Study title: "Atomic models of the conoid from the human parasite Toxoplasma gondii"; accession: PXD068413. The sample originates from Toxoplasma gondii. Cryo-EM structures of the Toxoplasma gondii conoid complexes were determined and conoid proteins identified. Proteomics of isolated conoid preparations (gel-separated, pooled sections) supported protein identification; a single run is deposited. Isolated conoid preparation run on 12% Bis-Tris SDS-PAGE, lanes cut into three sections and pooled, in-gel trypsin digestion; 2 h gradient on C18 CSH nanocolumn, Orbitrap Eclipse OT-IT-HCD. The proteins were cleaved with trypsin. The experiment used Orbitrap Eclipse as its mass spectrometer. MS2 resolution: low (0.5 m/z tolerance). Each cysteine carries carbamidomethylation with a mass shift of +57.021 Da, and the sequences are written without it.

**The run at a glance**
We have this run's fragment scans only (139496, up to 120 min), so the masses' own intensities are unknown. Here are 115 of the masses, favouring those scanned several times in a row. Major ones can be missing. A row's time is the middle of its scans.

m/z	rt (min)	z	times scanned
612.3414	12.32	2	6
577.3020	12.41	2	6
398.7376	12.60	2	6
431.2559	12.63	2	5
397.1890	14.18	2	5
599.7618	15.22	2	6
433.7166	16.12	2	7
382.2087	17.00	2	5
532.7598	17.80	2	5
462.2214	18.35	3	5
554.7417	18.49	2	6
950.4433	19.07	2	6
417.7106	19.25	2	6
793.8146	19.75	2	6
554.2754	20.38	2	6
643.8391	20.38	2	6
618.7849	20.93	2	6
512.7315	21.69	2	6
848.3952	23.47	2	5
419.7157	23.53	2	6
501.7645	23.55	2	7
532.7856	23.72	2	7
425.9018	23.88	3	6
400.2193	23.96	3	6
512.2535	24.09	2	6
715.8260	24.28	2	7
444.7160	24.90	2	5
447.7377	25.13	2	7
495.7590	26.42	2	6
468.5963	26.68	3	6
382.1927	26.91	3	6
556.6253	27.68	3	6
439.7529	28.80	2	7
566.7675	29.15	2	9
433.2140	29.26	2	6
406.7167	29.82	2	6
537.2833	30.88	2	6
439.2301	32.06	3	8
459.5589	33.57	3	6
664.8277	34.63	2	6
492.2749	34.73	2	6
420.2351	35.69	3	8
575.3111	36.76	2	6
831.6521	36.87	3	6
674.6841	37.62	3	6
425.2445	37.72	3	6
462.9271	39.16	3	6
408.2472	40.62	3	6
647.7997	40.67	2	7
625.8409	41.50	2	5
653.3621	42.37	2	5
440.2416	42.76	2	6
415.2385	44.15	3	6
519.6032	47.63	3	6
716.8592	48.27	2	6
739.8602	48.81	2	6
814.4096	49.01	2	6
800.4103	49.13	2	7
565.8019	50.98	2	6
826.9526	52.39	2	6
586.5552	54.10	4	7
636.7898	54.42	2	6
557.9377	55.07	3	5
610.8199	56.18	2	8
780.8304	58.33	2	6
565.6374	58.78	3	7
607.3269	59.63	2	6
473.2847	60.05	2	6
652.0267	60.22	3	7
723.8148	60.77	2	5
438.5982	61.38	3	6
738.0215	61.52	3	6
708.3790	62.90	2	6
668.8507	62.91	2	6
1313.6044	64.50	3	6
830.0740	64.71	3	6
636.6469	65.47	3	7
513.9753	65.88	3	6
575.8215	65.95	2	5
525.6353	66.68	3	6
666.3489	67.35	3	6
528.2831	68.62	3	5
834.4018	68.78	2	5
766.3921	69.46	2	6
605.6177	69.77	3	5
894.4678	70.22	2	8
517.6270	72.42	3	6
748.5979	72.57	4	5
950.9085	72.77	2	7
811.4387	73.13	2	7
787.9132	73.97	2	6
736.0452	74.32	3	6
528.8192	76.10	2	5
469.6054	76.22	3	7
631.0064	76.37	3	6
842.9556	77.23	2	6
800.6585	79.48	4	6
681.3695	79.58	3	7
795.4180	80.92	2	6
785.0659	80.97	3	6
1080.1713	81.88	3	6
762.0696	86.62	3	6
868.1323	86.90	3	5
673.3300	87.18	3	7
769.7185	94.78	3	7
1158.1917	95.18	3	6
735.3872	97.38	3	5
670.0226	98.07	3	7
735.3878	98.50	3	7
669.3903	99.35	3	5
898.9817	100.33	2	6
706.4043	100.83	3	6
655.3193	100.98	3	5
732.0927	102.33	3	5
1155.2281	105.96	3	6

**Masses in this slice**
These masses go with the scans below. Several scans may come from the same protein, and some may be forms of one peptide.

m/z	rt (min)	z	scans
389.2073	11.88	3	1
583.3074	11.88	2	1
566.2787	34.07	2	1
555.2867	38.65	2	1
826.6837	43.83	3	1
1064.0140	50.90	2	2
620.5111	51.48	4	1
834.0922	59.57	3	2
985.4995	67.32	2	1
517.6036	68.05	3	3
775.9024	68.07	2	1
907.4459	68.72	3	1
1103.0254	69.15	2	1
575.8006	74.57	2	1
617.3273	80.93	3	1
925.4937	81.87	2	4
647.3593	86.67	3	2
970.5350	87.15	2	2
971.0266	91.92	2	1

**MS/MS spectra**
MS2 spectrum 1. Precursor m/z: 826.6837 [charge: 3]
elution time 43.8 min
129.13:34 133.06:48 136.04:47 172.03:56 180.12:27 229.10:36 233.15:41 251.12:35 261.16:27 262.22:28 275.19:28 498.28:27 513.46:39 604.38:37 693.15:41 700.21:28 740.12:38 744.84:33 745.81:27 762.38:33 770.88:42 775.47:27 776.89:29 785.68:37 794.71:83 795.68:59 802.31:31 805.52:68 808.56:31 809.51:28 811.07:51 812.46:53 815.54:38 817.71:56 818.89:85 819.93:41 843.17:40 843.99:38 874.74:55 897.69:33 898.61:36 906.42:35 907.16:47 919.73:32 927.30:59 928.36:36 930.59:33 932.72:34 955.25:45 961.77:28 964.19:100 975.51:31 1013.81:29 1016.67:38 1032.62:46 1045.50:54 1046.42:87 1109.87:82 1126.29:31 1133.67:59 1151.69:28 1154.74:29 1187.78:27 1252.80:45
Peptide matches:
- NGGCYDCPGIDDVKDFKEM(+15.99)NK (confidence 0.99)
Protein: Myosin E (TGME49_239560, A0A125YIV9)
Identified fragments: 964.19: y16²⁺ | 1109.87: b19²⁺ | 927.30: y7 | 172.03: b2 | 1045.50: y17²⁺ | 812.46: y6 | 136.04: immonium Y | 693.15: y11²⁺ | 928.36: y7+i | 229.10: b3 | 906.42: y15²⁺ | 129.13: y1-H2O | 1154.74: y9 | 261.16: y2

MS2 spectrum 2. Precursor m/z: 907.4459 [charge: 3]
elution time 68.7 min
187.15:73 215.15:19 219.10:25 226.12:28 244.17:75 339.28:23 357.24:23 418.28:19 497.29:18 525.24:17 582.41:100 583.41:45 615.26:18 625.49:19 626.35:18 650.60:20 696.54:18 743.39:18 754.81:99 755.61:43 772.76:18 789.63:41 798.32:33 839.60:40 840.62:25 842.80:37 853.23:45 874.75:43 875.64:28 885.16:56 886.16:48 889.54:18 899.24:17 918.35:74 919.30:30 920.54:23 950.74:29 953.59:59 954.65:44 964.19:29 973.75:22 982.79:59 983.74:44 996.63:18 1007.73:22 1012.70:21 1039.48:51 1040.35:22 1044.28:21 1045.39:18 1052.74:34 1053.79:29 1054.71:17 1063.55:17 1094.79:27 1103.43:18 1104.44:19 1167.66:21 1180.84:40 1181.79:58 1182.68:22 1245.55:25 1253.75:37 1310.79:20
Peptide matches:
- TIGDQQIESPNSLSDALM(+15.99)NRDSLAK isolated at M+1 (confidence 0.50)
- TIGDQQIESPN(+0.98)SLSDALM(+15.99)NRDSLAK (confidence 0.35)
- another sequence or form (confidence 0.15)
Deamidation and a 13C precursor both add about 1 Da.
Protein: Myosin E (TGME49_239560, A0A125YIV9)
Identified fragments (first sequence): 244.17: a3 | 918.35: y17²⁺ | 187.15: a2 | 982.79: y18²⁺ | 1039.48: y19²⁺ | 874.75: y16²⁺ | 625.49: y11²⁺ or b6-H2O | 215.15: b2 | 418.28: y4 | 1103.43: y20²⁺ | 615.26: a6 | 497.29: b5-H2O | 1063.55: y9

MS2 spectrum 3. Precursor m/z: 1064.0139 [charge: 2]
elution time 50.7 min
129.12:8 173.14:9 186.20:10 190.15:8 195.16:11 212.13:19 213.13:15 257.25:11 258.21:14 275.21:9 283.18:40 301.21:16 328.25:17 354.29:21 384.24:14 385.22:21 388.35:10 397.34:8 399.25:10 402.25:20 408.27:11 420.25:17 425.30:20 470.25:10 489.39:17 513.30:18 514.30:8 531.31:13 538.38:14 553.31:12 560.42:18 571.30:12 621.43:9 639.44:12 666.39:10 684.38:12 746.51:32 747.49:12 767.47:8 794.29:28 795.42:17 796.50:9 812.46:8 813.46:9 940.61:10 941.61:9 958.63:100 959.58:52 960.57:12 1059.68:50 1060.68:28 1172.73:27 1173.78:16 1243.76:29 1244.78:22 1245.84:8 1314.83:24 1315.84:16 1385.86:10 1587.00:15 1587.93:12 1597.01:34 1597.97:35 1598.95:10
Peptide matches:
- ETDGQPNAAALTPDGEATLQK (confidence 0.99)
Protein: Myosin E (TGME49_239560, A0A125YIV9)
Identified fragments: 958.63: y9 | 959.58: y9+i | 1059.68: y10 | 1597.97: y16+i | 1597.01: y16 | 746.51: y7 | 1243.76: y12 | 1060.68: y10+i | 1172.73: y11 | 1314.83: y13 | 1244.78: y12+i | 385.22: b4-H2O | 560.42: y5 | 513.30: b5-H2O | 489.39: y4 | 328.25: b3-H2O | 1315.84: y13+i | 1173.78: y11+i | 258.21: y2-NH3 | 531.31: b5 | 747.49: y7+i | 257.25: y2-H2O | 388.35: y3 | 940.61: y9-H2O | 1385.86: y14 | 813.46: b8 | 275.21: y2 | 129.12: y1-H2O

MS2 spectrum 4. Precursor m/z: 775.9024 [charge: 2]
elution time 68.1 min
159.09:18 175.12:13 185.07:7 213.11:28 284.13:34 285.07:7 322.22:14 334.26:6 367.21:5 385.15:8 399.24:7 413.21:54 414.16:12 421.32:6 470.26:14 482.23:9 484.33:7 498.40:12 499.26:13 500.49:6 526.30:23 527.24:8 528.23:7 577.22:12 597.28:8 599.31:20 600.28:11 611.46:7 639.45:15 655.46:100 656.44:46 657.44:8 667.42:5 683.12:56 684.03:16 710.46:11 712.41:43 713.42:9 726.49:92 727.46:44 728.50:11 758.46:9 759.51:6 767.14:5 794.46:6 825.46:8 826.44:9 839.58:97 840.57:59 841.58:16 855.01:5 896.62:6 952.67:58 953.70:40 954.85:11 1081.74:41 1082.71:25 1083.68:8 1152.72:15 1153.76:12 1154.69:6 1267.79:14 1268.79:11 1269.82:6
Peptide matches:
- DAPDAEILAPHVFR (confidence 0.99)
Protein: Myosin E (TGME49_239560, A0A125YIV9)
Identified fragments: 655.46: y5 | 839.58: y7 | 726.49: y6 | 840.57: y7+i | 952.67: y8 | 683.12: y12²⁺ | 656.44: y5+i | 727.46: y6+i | 712.41: b7 | 1081.74: y9 | 953.70: y8+i | 284.13: b3 | 1082.71: y9+i | 599.31: b6 | 159.09: a2 | 1152.72: y10 | 322.22: y2 | 1267.79: y11 | 470.26: b5 | 175.12: y1 | 1153.76: y10+i | 577.22: y10²⁺ | 1268.79: y11+i | 600.28: b6+i | 713.42: b7+i | 825.46: b8 | 399.24: b4 | 421.32: y3 | 896.62: b9 | 767.14: p-H2O²⁺

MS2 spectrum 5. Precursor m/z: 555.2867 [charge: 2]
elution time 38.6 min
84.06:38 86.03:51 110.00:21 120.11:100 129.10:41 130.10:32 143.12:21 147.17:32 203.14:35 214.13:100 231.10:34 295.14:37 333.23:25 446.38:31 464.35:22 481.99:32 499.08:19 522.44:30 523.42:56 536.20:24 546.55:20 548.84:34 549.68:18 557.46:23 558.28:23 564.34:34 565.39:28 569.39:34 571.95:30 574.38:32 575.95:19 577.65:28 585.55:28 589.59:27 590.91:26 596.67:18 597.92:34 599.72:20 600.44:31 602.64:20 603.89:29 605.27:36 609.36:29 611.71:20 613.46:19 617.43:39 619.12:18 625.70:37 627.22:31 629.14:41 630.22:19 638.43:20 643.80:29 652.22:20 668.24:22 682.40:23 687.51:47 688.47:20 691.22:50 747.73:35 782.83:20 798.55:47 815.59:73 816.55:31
Peptide matches:
- FM(+15.99)QLQLGEK (confidence 0.99)
Protein: Myosin E (TGME49_239560, A0A125YIV9)
Identified fragments: 815.59: y7 | 86.03: immonium L/I | 687.51: y6 | 129.10: y1-H2O | 295.14: b2 | 481.99: y8²⁺ | 574.38: y5 | 147.17: y1 | 446.38: y4 | 816.55: y7+i | 333.23: y3 | 536.20: b4 | 557.46: y5-NH3 | 546.55: p-H2O²⁺ | 688.47: y6+i

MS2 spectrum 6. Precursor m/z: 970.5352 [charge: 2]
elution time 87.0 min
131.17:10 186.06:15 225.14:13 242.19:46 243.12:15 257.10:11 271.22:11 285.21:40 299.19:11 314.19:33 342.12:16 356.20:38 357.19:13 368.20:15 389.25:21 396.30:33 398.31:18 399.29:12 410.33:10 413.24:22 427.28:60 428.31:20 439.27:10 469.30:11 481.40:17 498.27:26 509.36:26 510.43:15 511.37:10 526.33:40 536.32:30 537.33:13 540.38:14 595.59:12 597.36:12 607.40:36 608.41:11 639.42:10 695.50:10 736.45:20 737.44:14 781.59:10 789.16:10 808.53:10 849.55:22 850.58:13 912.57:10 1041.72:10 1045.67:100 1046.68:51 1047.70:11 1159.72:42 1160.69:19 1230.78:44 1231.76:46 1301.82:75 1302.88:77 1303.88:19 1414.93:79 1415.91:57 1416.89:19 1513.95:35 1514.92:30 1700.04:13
Peptide matches:
- IQNAVIAANPVLEAFGNAK (confidence 0.99)
Protein: Myosin E (TGME49_239560, A0A125YIV9)
Identified fragments: 1045.67: y10 | 1414.93: y14 | 1302.88: y13+i | 1301.82: y13 | 427.28: b4 | 1415.91: y14+i | 1046.68: y10+i | 242.19: b2 | 1230.78: y12 | 1159.72: y11 | 526.33: b5 | 356.20: b3 | 607.40: y6 | 1513.95: y15 | 314.19: y3-H2O | 536.32: y5 | 1514.92: y15+i | 509.36: b5-NH3 | 849.55: y8 | 389.25: y4 | 736.45: y7 | 428.31: b4+i | 1160.69: y11+i | 850.58: y8+i | 225.14: b2-NH3 | 357.19: b3+i | 537.33: y5+i | 608.41: y6+i | 410.33: b4-NH3 | 781.59: b8 | 639.42: b6

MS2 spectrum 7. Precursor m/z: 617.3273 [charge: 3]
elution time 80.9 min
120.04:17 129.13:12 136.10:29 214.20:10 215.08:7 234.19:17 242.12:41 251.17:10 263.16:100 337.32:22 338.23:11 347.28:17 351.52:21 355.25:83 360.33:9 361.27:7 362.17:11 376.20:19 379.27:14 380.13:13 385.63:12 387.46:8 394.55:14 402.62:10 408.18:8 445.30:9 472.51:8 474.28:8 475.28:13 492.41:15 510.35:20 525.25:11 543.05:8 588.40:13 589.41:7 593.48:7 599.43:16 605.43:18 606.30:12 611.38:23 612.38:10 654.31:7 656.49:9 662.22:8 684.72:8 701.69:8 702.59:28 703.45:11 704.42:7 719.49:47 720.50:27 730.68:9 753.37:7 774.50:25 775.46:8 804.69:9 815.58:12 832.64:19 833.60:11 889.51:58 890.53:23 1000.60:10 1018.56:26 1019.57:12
Peptide matches:
- QLHLLNLEDYTYLSK (confidence 0.99)
Protein: Myosin E (TGME49_239560, A0A125YIV9)
Identified fragments: 889.51: y7 | 719.49: b6 | 242.12: b2 | 136.10: immonium Y | 720.50: b6+i | 1018.56: y8 | 774.50: y6 | 611.38: y5 | 890.53: y7+i | 510.35: y4 | 832.64: b7 | 605.43: b5 | 234.19: y2 | 347.28: y3 | 492.41: b4 or y4-H2O | 379.27: b3 | 588.40: b5-NH3 | 475.28: b4-NH3 | 129.13: y1-H2O | 1019.57: y8+i | 833.60: b7+i | 612.38: y5+i | 214.20: a2 | 445.30: y7²⁺ | 360.33: b6²⁺ | 472.51: b8-H2O²⁺ | 775.46: y6+i | 593.48: y5-H2O

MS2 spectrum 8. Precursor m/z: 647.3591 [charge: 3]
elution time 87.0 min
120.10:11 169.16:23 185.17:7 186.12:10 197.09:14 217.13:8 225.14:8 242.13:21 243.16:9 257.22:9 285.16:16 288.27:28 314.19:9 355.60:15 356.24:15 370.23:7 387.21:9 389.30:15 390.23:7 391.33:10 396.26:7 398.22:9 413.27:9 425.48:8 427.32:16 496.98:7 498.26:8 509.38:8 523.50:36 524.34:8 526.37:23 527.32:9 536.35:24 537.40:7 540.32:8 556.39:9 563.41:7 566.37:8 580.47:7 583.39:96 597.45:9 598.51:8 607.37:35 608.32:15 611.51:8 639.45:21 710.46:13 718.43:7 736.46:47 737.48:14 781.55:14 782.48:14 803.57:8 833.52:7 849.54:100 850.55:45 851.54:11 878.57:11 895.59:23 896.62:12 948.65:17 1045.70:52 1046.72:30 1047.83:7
The same neutral mass as scan 6, in a different charge state and at about the same time. The peaks in common include scan 6's b6, b8, y4, y5, y6, y7, y8 and y10.
Peptide matches:
- IQNAVIAANPVLEAFGNAK (confidence 0.99)
Protein: Myosin E (TGME49_239560, A0A125YIV9)
Identified fragments: 849.54: y8 | 1045.70: y10 | 736.46: y7 | 850.55: y8+i | 523.50: y10²⁺ | 607.37: y6 | 1046.72: y10+i | 536.35: y5 | 895.59: b9 | 526.37: b5 | 242.13: b2 | 639.45: b6 | 948.65: y9 | 427.32: b4 | 389.30: y4 | 608.32: y6+i | 356.24: b3 | 737.48: y7+i | 781.55: b8 | 710.46: b7 | 896.62: b9+i | 120.10: immonium F | 878.57: b9-NH3 | 527.32: b5+i | 425.48: y8²⁺ | 509.38: b5-NH3 | 611.51: a6 | 718.43: y7-H2O | 580.47: y11²⁺ | 496.98: b10²⁺

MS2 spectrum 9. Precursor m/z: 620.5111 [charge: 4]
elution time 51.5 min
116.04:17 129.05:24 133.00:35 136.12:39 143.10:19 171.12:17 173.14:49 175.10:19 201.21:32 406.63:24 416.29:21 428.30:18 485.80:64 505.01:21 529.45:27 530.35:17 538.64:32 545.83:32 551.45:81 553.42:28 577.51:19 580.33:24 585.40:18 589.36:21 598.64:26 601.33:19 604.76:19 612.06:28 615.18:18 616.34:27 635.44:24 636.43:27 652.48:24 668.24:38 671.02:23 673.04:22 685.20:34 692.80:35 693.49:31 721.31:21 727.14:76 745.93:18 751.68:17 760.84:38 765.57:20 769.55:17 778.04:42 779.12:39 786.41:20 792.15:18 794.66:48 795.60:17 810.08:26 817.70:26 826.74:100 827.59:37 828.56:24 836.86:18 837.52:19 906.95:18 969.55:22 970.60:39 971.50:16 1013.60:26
Peptide matches:
- N(+0.98)GGCYDCPGIDDVKDFKEM(+15.99)NK (confidence 0.95)
Protein: Myosin E (TGME49_239560, A0A125YIV9)
Identified fragments: 826.74: y14²⁺ | 551.45: y14³⁺ | 173.14: b2 | 778.04: y13²⁺ | 136.12: immonium Y | 668.24: b6 | 692.80: y11²⁺ | 553.42: b5 | 616.34: p-H2O⁴⁺ | 635.44: y10²⁺

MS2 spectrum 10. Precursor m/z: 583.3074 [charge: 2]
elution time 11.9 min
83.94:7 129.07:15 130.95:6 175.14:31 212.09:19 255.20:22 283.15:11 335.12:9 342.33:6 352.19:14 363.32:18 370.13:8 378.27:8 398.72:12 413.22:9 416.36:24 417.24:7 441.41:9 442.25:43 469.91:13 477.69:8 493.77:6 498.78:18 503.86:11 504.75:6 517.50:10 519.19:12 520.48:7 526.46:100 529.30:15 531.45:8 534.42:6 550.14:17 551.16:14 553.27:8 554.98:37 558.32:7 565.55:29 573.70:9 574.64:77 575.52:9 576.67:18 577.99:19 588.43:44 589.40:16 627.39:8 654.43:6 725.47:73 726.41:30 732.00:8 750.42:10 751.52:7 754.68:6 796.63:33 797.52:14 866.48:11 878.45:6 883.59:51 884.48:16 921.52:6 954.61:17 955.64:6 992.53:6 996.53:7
Peptide matches:
- GGPASAHGDKLR (confidence 0.99)
Protein: Myosin E (TGME49_239560, A0A125YIV9)
Identified fragments: 526.46: y10²⁺ | 574.64: p-H2O²⁺ | 725.47: y6 | 883.59: y8 | 588.43: y5 | 442.25: y8²⁺ | 554.98: y11²⁺ | 796.63: y7 | 175.14: y1 | 726.41: y6+i | 416.36: y3 | 255.20: a4 | 212.09: b3 | 363.32: y6²⁺ | 954.61: y9 | 884.48: y8+i | 589.40: y5+i | 352.19: b5-H2O | 797.52: y7+i | 398.72: y7²⁺ | 283.15: b4 | 866.48: y8-NH3 | 750.42: b9 | 517.50: y10-H2O²⁺ | 441.41: b6 | 370.13: b5 | 531.45: y4 | 417.24: y3+i | 342.33: a5 | 955.64: y9+i | 878.45: b10

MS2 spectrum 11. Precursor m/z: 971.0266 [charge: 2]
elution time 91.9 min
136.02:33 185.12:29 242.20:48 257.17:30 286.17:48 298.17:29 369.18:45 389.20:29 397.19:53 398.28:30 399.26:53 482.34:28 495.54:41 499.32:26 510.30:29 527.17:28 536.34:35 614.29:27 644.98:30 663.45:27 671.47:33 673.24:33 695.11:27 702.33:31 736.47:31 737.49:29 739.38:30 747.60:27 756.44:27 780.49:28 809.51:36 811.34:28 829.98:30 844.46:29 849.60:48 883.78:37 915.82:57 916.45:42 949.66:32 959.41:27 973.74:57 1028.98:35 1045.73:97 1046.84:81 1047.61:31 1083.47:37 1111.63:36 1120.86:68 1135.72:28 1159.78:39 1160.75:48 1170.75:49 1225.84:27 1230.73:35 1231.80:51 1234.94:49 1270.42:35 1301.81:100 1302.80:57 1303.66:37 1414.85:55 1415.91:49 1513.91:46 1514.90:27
Relative to scan 6, the neutral mass is about 0.98 Da heavier. Shared peaks include scan 6's y7, y8, y10, y11, y12, y13, y14 and y15.
Peptide matches:
- IQN(+0.98)AVIAANPVLEAFGNAK (confidence 0.90)
Protein: Myosin E (TGME49_239560, A0A125YIV9)
Identified fragments: 1301.81: y13 | 1045.73: y10 | 1046.84: y10+i | 1302.80: y13+i | 1414.85: y14 | 1415.91: y14+i | 242.20: b2 | 849.60: y8 | 1513.91: y15 | 1159.78: y11 | 536.34: y5 | 1230.73: y12 | 736.47: y7 | 389.20: y4 | 510.30: b5-NH3 | 527.17: b5 | 1514.90: y15+i | 499.32: a5

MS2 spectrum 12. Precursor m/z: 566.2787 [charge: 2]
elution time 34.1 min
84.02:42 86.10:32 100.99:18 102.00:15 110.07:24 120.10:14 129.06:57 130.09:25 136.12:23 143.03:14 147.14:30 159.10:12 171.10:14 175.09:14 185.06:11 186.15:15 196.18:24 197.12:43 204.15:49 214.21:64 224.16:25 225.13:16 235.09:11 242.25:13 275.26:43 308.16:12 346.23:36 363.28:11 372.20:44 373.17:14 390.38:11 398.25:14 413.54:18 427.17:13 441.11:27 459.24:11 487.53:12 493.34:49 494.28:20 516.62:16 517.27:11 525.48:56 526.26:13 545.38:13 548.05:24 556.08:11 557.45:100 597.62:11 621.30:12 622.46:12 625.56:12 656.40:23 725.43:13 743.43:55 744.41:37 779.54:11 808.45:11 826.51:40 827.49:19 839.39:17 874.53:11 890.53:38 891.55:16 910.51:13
Peptide matches:
- QIM(+15.99)SYFAAGK (confidence 0.99)
Protein: Myosin E (TGME49_239560, A0A125YIV9)
Identified fragments: 557.45: p-H2O²⁺ | 214.21: a2 | 129.06: y1-H2O | 743.43: y7 | 204.15: y2 | 493.34: y5 | 372.20: b3-NH3 or y7²⁺ | 275.26: y3 | 890.53: y8 | 346.23: y4 | 86.10: immonium L/I | 147.14: y1 | 224.16: b2-H2O | 656.40: y6 | 136.12: immonium Y | 494.28: y5+i | 839.39: b7-H2O | 891.55: y8+i | 186.15: y2-H2O | 120.10: immonium F | 725.43: y7-H2O | 242.25: b2 | 910.51: b8-H2O | 621.30: b5-H2O | 459.24: b4-NH3

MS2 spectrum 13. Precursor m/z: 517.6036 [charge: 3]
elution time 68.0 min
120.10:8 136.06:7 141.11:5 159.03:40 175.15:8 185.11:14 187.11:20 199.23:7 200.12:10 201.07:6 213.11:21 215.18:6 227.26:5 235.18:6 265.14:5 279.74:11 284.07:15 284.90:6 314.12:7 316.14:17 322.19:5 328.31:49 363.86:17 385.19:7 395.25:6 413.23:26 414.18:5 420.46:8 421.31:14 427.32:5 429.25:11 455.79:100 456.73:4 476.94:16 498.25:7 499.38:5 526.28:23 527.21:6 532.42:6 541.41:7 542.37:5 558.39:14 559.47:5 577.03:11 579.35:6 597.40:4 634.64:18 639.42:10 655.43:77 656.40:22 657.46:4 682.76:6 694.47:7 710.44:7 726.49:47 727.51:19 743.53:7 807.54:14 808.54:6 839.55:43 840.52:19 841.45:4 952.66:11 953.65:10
Same neutral mass as scan 4, at another charge and at about the same time. The peaks in common include that scan's y1, y2, y3, y5, y6, y7, y8 and y10²⁺.
Peptide matches:
- DAPDAEILAPHVFR (confidence 0.99)
Protein: Myosin E (TGME49_239560, A0A125YIV9)
Identified fragments: 455.79: y12³⁺ | 655.43: y5 | 328.31: y5²⁺ | 726.49: y6 | 839.55: y7 | 159.03: a2 | 413.23: b8²⁺ | 656.40: y5+i | 187.11: b2 | 840.52: y7+i | 727.51: y6+i | 634.64: y11²⁺ | 363.86: y6²⁺ | 476.94: y8²⁺ | 284.07: b3 | 558.39: y4 | 421.31: y3 | 279.74: y4²⁺ | 952.66: y8 | 577.03: y10²⁺ | 200.12: b4²⁺ | 175.15: y1 | 420.46: y7²⁺ | 120.10: immonium F | 322.19: y2 | 559.47: y4+i

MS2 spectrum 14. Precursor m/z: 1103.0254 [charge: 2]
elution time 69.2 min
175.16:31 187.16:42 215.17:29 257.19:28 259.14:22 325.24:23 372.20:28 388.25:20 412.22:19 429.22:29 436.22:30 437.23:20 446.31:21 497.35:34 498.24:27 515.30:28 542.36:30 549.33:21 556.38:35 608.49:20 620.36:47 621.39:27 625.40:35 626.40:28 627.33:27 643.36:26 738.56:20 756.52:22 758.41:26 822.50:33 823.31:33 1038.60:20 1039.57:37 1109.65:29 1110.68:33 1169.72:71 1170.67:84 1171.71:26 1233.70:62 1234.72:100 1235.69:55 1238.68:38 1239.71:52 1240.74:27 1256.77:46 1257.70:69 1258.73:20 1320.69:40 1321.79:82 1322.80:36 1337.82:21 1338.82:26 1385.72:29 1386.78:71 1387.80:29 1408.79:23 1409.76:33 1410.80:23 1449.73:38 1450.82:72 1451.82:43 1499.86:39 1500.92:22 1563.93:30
Peptide matches:
- TIGDQQIESPNSLSDALM(+15.99)NR (confidence 0.99)
Protein: Myosin E (TGME49_239560, A0A125YIV9)
Identified fragments: 1233.70: y11 | 620.36: y5 | 187.16: a2 | 1320.69: y12 | 1449.73: y13 | 625.40: b6-H2O | 497.35: b5-H2O | 822.50: y7 | 175.16: y1 | 436.22: y3 | 215.17: b2 | 515.30: b5 | 643.36: b6 | 756.52: b7 | 549.33: y4 | 608.49: y11-H2O²⁺ | 738.56: b7-H2O

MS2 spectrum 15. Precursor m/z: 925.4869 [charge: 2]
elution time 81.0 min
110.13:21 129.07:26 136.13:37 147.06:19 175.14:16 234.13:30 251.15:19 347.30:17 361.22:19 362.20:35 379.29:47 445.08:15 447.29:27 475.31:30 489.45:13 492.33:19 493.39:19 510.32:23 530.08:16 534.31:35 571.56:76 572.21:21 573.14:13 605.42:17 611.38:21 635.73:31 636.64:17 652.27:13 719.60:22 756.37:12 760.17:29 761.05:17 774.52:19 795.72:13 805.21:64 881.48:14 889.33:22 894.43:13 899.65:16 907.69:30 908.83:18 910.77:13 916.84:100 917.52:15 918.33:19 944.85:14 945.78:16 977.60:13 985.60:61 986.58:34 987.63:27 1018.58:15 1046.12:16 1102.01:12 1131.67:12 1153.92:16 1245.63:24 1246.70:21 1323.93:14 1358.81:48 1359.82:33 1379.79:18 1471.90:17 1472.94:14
Same neutral mass as scan 7, at another charge and at about the same time. Recurring here: scan 7's b5, y2, y3, y4, y5, y6, y7 and y8.
Peptide matches:
- QLHLLNLEDYTYLSK (confidence 0.99)
Protein: Myosin E (TGME49_239560, A0A125YIV9)
Identified fragments: 916.84: p-H2O²⁺ | 805.21: y13²⁺ | 1358.81: y11 | 379.29: b3 | 136.13: immonium Y | 362.20: b3-NH3 | 1359.82: y11+i | 475.31: b4-NH3 | 234.13: y2 | 129.07: y1-H2O | 1245.63: y10 | 510.32: y4 | 889.33: y7 | 611.38: y5 | 110.13: immonium H | 1246.70: y10+i | 492.33: b4 | 774.52: y6 | 147.06: y1 | 361.22: b3-H2O | 347.30: y3 | 605.42: b5 | 1471.90: y12 | 1018.58: y8 | 1472.94: y12+i | 756.37: y6-H2O | 1131.67: y9

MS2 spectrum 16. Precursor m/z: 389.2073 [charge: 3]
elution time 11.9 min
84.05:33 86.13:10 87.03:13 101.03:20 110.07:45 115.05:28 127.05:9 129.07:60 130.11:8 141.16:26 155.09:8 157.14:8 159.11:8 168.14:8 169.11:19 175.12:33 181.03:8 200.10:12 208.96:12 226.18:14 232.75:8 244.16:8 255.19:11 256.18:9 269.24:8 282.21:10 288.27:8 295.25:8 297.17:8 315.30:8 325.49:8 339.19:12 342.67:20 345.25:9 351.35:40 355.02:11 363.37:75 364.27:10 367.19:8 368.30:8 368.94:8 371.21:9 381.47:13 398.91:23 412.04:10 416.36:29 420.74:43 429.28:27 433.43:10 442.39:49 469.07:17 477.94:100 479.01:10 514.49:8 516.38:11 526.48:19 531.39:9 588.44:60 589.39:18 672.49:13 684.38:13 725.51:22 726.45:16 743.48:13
Same neutral mass as scan 10, in a different charge state and at about the same time. Recurring here: that scan's y3, y4, y5, y6, y6²⁺, y7²⁺, y8²⁺ and y10²⁺.
Peptide matches:
- GGPASAHGDKLR (confidence 0.99)
Protein: Myosin E (TGME49_239560, A0A125YIV9)
Identified fragments: 477.94: y9²⁺ | 363.37: y6²⁺ | 588.44: y5 | 442.39: y8²⁺ | 110.07: immonium H | 351.35: y10³⁺ | 175.12: y1 | 416.36: y3 | 115.05: b2 | 398.91: y7²⁺ | 725.51: y6 | 526.48: y10²⁺ | 589.39: y5+i | 255.19: a4 | 86.13: immonium L/I | 531.39: y4 | 157.14: y1-H2O | 288.27: y2

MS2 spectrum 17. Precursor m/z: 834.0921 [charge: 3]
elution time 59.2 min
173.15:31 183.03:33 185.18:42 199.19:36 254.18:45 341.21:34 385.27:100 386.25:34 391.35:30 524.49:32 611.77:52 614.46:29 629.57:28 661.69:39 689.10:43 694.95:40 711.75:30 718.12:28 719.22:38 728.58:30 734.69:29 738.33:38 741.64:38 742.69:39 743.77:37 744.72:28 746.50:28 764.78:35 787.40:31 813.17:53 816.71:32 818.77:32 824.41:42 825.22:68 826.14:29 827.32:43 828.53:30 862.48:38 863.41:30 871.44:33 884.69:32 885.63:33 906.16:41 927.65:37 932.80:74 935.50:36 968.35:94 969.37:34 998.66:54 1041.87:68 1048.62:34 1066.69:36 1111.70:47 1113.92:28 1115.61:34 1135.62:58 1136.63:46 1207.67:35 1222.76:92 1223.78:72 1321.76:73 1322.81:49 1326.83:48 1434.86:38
Peptide matches:
- LSAFM(+15.99)ASQTIIVSGESGAGKTEATK (confidence 0.90)
Protein: Myosin E (TGME49_239560, A0A125YIV9)
Identified fragments: 968.35: y20²⁺ | 1222.76: y13 | 932.80: y19²⁺ | 1321.76: y14 | 1223.78: y13+i | 825.22: y17²⁺ | 1041.87: y21²⁺ | 1135.62: y12 | 611.77: y13²⁺ | 1322.81: y14+i | 1136.63: y12+i | 694.95: y21³⁺ | 661.69: y14²⁺ | 1434.86: y15 | 862.48: y9 | 1066.69: b10 | 173.15: a2 | 734.69: y7 | 718.12: y15²⁺

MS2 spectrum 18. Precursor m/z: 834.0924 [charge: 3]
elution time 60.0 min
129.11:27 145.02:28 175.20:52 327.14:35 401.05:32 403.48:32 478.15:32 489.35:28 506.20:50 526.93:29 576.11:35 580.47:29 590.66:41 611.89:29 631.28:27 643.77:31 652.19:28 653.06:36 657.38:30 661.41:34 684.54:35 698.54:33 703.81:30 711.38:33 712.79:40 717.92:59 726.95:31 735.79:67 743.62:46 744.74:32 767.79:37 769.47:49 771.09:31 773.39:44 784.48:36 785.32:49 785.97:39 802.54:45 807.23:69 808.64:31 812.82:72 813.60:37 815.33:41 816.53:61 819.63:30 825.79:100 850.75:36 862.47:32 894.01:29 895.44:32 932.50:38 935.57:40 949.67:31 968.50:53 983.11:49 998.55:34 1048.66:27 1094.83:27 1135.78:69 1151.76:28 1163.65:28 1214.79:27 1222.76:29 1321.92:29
Same precursor as scan 17. The peaks in common include scan 17's y9, y13, y13²⁺, y14, y14²⁺, y15²⁺, y19²⁺ and y20²⁺.
Peptide matches:
- LSAFM(+15.99)ASQTIIVSGESGAGKTEATK (confidence 0.90)
Protein: Myosin E (TGME49_239560, A0A125YIV9)
Identified fragments: 717.92: y15²⁺ | 968.50: y20²⁺ | 932.50: y19²⁺ | 661.41: y14²⁺ | 862.47: y9 | 949.67: y10 | 1321.92: y14 | 611.89: y13²⁺ | 1222.76: y13 | 631.28: b12-H2O²⁺ or b12-NH3²⁺ | 1048.66: b10-H2O | 129.11: y1-H2O

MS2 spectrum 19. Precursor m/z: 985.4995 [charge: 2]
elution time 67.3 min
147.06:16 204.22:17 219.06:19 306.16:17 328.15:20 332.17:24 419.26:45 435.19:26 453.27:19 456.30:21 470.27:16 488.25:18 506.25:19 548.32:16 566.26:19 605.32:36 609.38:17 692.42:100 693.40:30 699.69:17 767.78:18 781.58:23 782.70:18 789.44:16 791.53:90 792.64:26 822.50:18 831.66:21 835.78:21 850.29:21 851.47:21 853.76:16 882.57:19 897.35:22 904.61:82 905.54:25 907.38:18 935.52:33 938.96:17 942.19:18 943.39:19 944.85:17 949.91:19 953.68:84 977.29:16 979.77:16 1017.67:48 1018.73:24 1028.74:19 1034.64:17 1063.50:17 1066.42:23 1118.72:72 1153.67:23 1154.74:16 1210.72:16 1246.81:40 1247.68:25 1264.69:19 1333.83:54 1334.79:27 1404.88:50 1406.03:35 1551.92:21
Against scan 17, the neutral mass is about 530.27 Da lighter. Shifted by that mass: scan 17's y7 to 204.22 (y2 here), y9 to 332.17 (y4 here), y12 to 605.32 (y7 here), y13 to 692.42 (y8 here), y14 to 791.53 (y9 here).
Peptide matches:
- LSAFM(+15.99)ASQTIIVSGESGAGK (confidence 0.99)
Protein: Myosin E (TGME49_239560, A0A125YIV9)
Identified fragments: 692.42: y8 | 791.53: y9 | 953.68: b9 | 904.61: y10 | 1118.72: y12 | 1333.83: y14 | 1404.88: y15 | 1017.67: y11 | 419.26: y5 or b4 | 1246.81: y13 | 605.32: y7 | 1406.03: y15+i | 935.52: b9-H2O | 693.40: y8+i | 1334.79: y14+i | 792.64: y9+i | 905.54: y10+i | 1247.68: y13+i | 332.17: y4 | 1018.73: y11+i | 850.29: y17²⁺ | 1551.92: y16 or b15 | 566.26: b5 | 609.38: a6 | 204.22: y2 | 548.32: y6 or b5-H2O

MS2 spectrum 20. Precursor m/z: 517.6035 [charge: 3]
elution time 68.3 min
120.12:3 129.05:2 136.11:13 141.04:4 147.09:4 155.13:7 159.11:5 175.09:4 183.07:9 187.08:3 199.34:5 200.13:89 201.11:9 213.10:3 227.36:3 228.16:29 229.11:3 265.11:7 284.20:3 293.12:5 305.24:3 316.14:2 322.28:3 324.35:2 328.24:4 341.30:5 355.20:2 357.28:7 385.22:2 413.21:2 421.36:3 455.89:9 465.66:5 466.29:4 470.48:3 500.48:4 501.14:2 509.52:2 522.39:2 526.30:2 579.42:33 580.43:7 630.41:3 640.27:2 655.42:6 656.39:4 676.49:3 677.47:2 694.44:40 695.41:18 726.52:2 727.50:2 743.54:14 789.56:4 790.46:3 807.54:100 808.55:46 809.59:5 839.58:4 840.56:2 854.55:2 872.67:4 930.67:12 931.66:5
Same precursor as scan 13 and at about the same time. The peaks in common include that scan's b8²⁺, y1, y2, y3, y5, y6, y7 and y12³⁺.
Peptide matches:
- DAPDAEILAPHVFR (confidence 0.99)
Protein: Myosin E (TGME49_239560, A0A125YIV9)
Identified fragments: 200.13: b4²⁺ | 455.89: y12³⁺ | 655.42: y5 | 159.11: a2 | 175.09: y1 | 839.58: y7 | 120.12: immonium F | 187.08: b2 | 421.36: y3 | 284.20: b3 | 322.28: y2 | 726.52: y6 | 413.21: b8²⁺ | 840.56: y7+i

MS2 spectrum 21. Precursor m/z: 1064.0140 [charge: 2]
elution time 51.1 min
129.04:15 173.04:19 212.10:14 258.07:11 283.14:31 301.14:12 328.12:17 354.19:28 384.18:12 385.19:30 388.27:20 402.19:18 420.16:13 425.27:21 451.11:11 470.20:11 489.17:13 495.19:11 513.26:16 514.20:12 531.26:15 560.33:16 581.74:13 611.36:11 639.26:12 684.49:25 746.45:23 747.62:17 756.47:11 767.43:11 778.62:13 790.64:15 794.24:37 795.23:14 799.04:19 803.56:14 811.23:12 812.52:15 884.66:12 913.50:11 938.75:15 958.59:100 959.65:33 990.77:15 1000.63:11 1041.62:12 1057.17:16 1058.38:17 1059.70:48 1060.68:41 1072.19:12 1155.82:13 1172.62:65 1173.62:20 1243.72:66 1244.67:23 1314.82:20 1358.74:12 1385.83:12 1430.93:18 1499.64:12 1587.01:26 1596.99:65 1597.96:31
Same precursor as scan 3 and at about the same time. Recurring here: scan 3's y7, y9, y10, y11, y12, y13, y14 and y16.
Peptide matches:
- ETDGQPNAAALTPDGEATLQK (confidence 0.99)
Protein: Myosin E (TGME49_239560, A0A125YIV9)
Identified fragments: 958.59: y9 | 1243.72: y12 | 1172.62: y11 | 1596.99: y16 | 1059.70: y10 | 1060.68: y10+i | 959.65: y9+i | 1597.96: y16+i | 385.19: b4-H2O | 746.45: y7 | 1244.67: y12+i | 388.27: y3 | 1314.82: y13 | 1173.62: y11+i | 799.04: y16²⁺ | 328.12: b3-H2O | 513.26: b5-H2O | 560.33: y5 | 531.26: b5 | 489.17: y4 | 1499.64: y15 | 1385.83: y14 | 1041.62: y10-H2O | 884.66: b9 | 611.36: b6-NH3

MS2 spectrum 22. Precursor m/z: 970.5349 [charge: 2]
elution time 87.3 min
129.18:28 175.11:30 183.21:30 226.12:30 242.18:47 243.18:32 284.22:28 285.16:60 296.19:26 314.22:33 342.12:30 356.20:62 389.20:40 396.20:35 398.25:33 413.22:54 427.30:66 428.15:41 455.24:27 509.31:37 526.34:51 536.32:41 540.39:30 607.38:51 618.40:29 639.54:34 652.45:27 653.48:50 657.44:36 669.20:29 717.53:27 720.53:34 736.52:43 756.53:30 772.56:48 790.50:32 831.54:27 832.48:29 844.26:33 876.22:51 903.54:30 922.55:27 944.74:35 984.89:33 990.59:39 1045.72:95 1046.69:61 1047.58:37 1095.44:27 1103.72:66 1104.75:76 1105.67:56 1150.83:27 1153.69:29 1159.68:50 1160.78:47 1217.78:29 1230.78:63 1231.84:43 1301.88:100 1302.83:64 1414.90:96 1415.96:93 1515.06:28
Same neutral mass as scan 8, at another charge and at about the same time. Shared peaks include that scan's b4, b5, b6, y4, y5, y6, y7 and y10.
Peptide matches:
- IQNAVIAANPVLEAFGNAK (confidence 0.99)
Protein: Myosin E (TGME49_239560, A0A125YIV9)
Identified fragments: 1301.88: y13 | 1414.90: y14 | 1045.72: y10 | 1415.96: y14+i | 427.30: b4 | 1302.83: y13+i | 1230.78: y12 | 356.20: b3 | 1046.69: y10+i | 526.34: b5 | 607.38: y6 | 1159.68: y11 | 242.18: b2 | 736.52: y7 | 1231.84: y12+i | 536.32: y5 | 389.20: y4 | 509.31: b5-NH3 | 639.54: b6 | 314.22: y3-H2O | 832.48: y8-NH3 | 129.18: y1-H2O | 831.54: y8-H2O

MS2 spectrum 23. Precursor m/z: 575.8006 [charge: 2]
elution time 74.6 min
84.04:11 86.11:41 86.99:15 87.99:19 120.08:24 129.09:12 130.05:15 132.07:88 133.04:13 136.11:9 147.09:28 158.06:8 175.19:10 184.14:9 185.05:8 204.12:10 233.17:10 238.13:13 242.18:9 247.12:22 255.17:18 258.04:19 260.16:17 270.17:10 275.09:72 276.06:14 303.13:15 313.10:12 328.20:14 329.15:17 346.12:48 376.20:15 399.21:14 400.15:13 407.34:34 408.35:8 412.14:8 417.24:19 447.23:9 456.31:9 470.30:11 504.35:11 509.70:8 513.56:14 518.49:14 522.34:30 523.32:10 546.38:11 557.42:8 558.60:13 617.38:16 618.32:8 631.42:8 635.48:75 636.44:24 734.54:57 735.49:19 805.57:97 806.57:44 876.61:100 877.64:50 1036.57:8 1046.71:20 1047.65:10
Peptide matches:
- NCAAVLDFLK (confidence 0.99)
Protein: Myosin E (TGME49_239560, A0A125YIV9)
Identified fragments: 876.61: y8 | 805.57: y7 | 635.48: y5 | 275.09: b2 | 734.54: y6 | 877.64: y8+i | 346.12: b3 | 806.57: y7+i | 86.11: immonium L/I | 407.34: y3 | 522.34: y4 | 147.09: y1 | 636.44: y5+i | 120.08: immonium F | 247.12: a2 | 417.24: b4 | 735.49: y6+i | 258.04: b2-NH3 | 329.15: b3-NH3 | 260.16: y2 | 399.21: b4-H2O | 328.20: b3-H2O | 129.09: y1-H2O | 504.35: y4-H2O | 523.32: y4+i | 242.18: y2-H2O | 408.35: y3+i | 1036.57: y9 | 509.70: y9-H2O²⁺

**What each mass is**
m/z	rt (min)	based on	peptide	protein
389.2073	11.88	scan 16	GGPASAHGDKLR	Myosin E (A0A125YIV9)
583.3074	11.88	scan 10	GGPASAHGDKLR	Myosin E (A0A125YIV9)
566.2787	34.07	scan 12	QIM(+15.99)SYFAAGK	Myosin E (A0A125YIV9)
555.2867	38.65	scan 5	FM(+15.99)QLQLGEK	Myosin E (A0A125YIV9)
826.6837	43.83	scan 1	NGGCYDCPGIDDVKDFKEM(+15.99)NK	Myosin E (A0A125YIV9)
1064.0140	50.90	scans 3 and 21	ETDGQPNAAALTPDGEATLQK	Myosin E (A0A125YIV9)
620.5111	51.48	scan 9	N(+0.98)GGCYDCPGIDDVKDFKEM(+15.99)NK	Myosin E (A0A125YIV9)
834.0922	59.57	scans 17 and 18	LSAFM(+15.99)ASQTIIVSGESGAGKTEATK	Myosin E (A0A125YIV9)
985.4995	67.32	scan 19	LSAFM(+15.99)ASQTIIVSGESGAGK	Myosin E (A0A125YIV9)
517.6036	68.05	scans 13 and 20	DAPDAEILAPHVFR	Myosin E (A0A125YIV9)
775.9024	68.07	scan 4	DAPDAEILAPHVFR	Myosin E (A0A125YIV9)
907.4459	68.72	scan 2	TIGDQQIESPNSLSDALM(+15.99)NRDSLAK isolated at M+1 (uncertain)	Myosin E (A0A125YIV9)
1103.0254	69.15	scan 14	TIGDQQIESPNSLSDALM(+15.99)NR	Myosin E (A0A125YIV9)
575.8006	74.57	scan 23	NCAAVLDFLK	Myosin E (A0A125YIV9)
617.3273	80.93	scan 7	QLHLLNLEDYTYLSK	Myosin E (A0A125YIV9)
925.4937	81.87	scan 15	QLHLLNLEDYTYLSK	Myosin E (A0A125YIV9)
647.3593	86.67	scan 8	IQNAVIAANPVLEAFGNAK	Myosin E (A0A125YIV9)
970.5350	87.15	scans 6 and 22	IQNAVIAANPVLEAFGNAK	Myosin E (A0A125YIV9)
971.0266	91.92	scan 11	IQN(+0.98)AVIAANPVLEAFGNAK	Myosin E (A0A125YIV9)

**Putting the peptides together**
- Scans 1, 2, 3, 4, 5, 6, 7, 8, 9, 10, 11, 12, 13, 14, 15, 16, 17, 18, 19, 20, 21, 22 and 23: 13 peptides of Myosin E (TGME49_239560, A0A125YIV9). These scans cover residues 13-24, 118-127, 165-178, 187-221, 230-248, 261-269, 314-349, 383-403 and 425-449 of its 830 residues.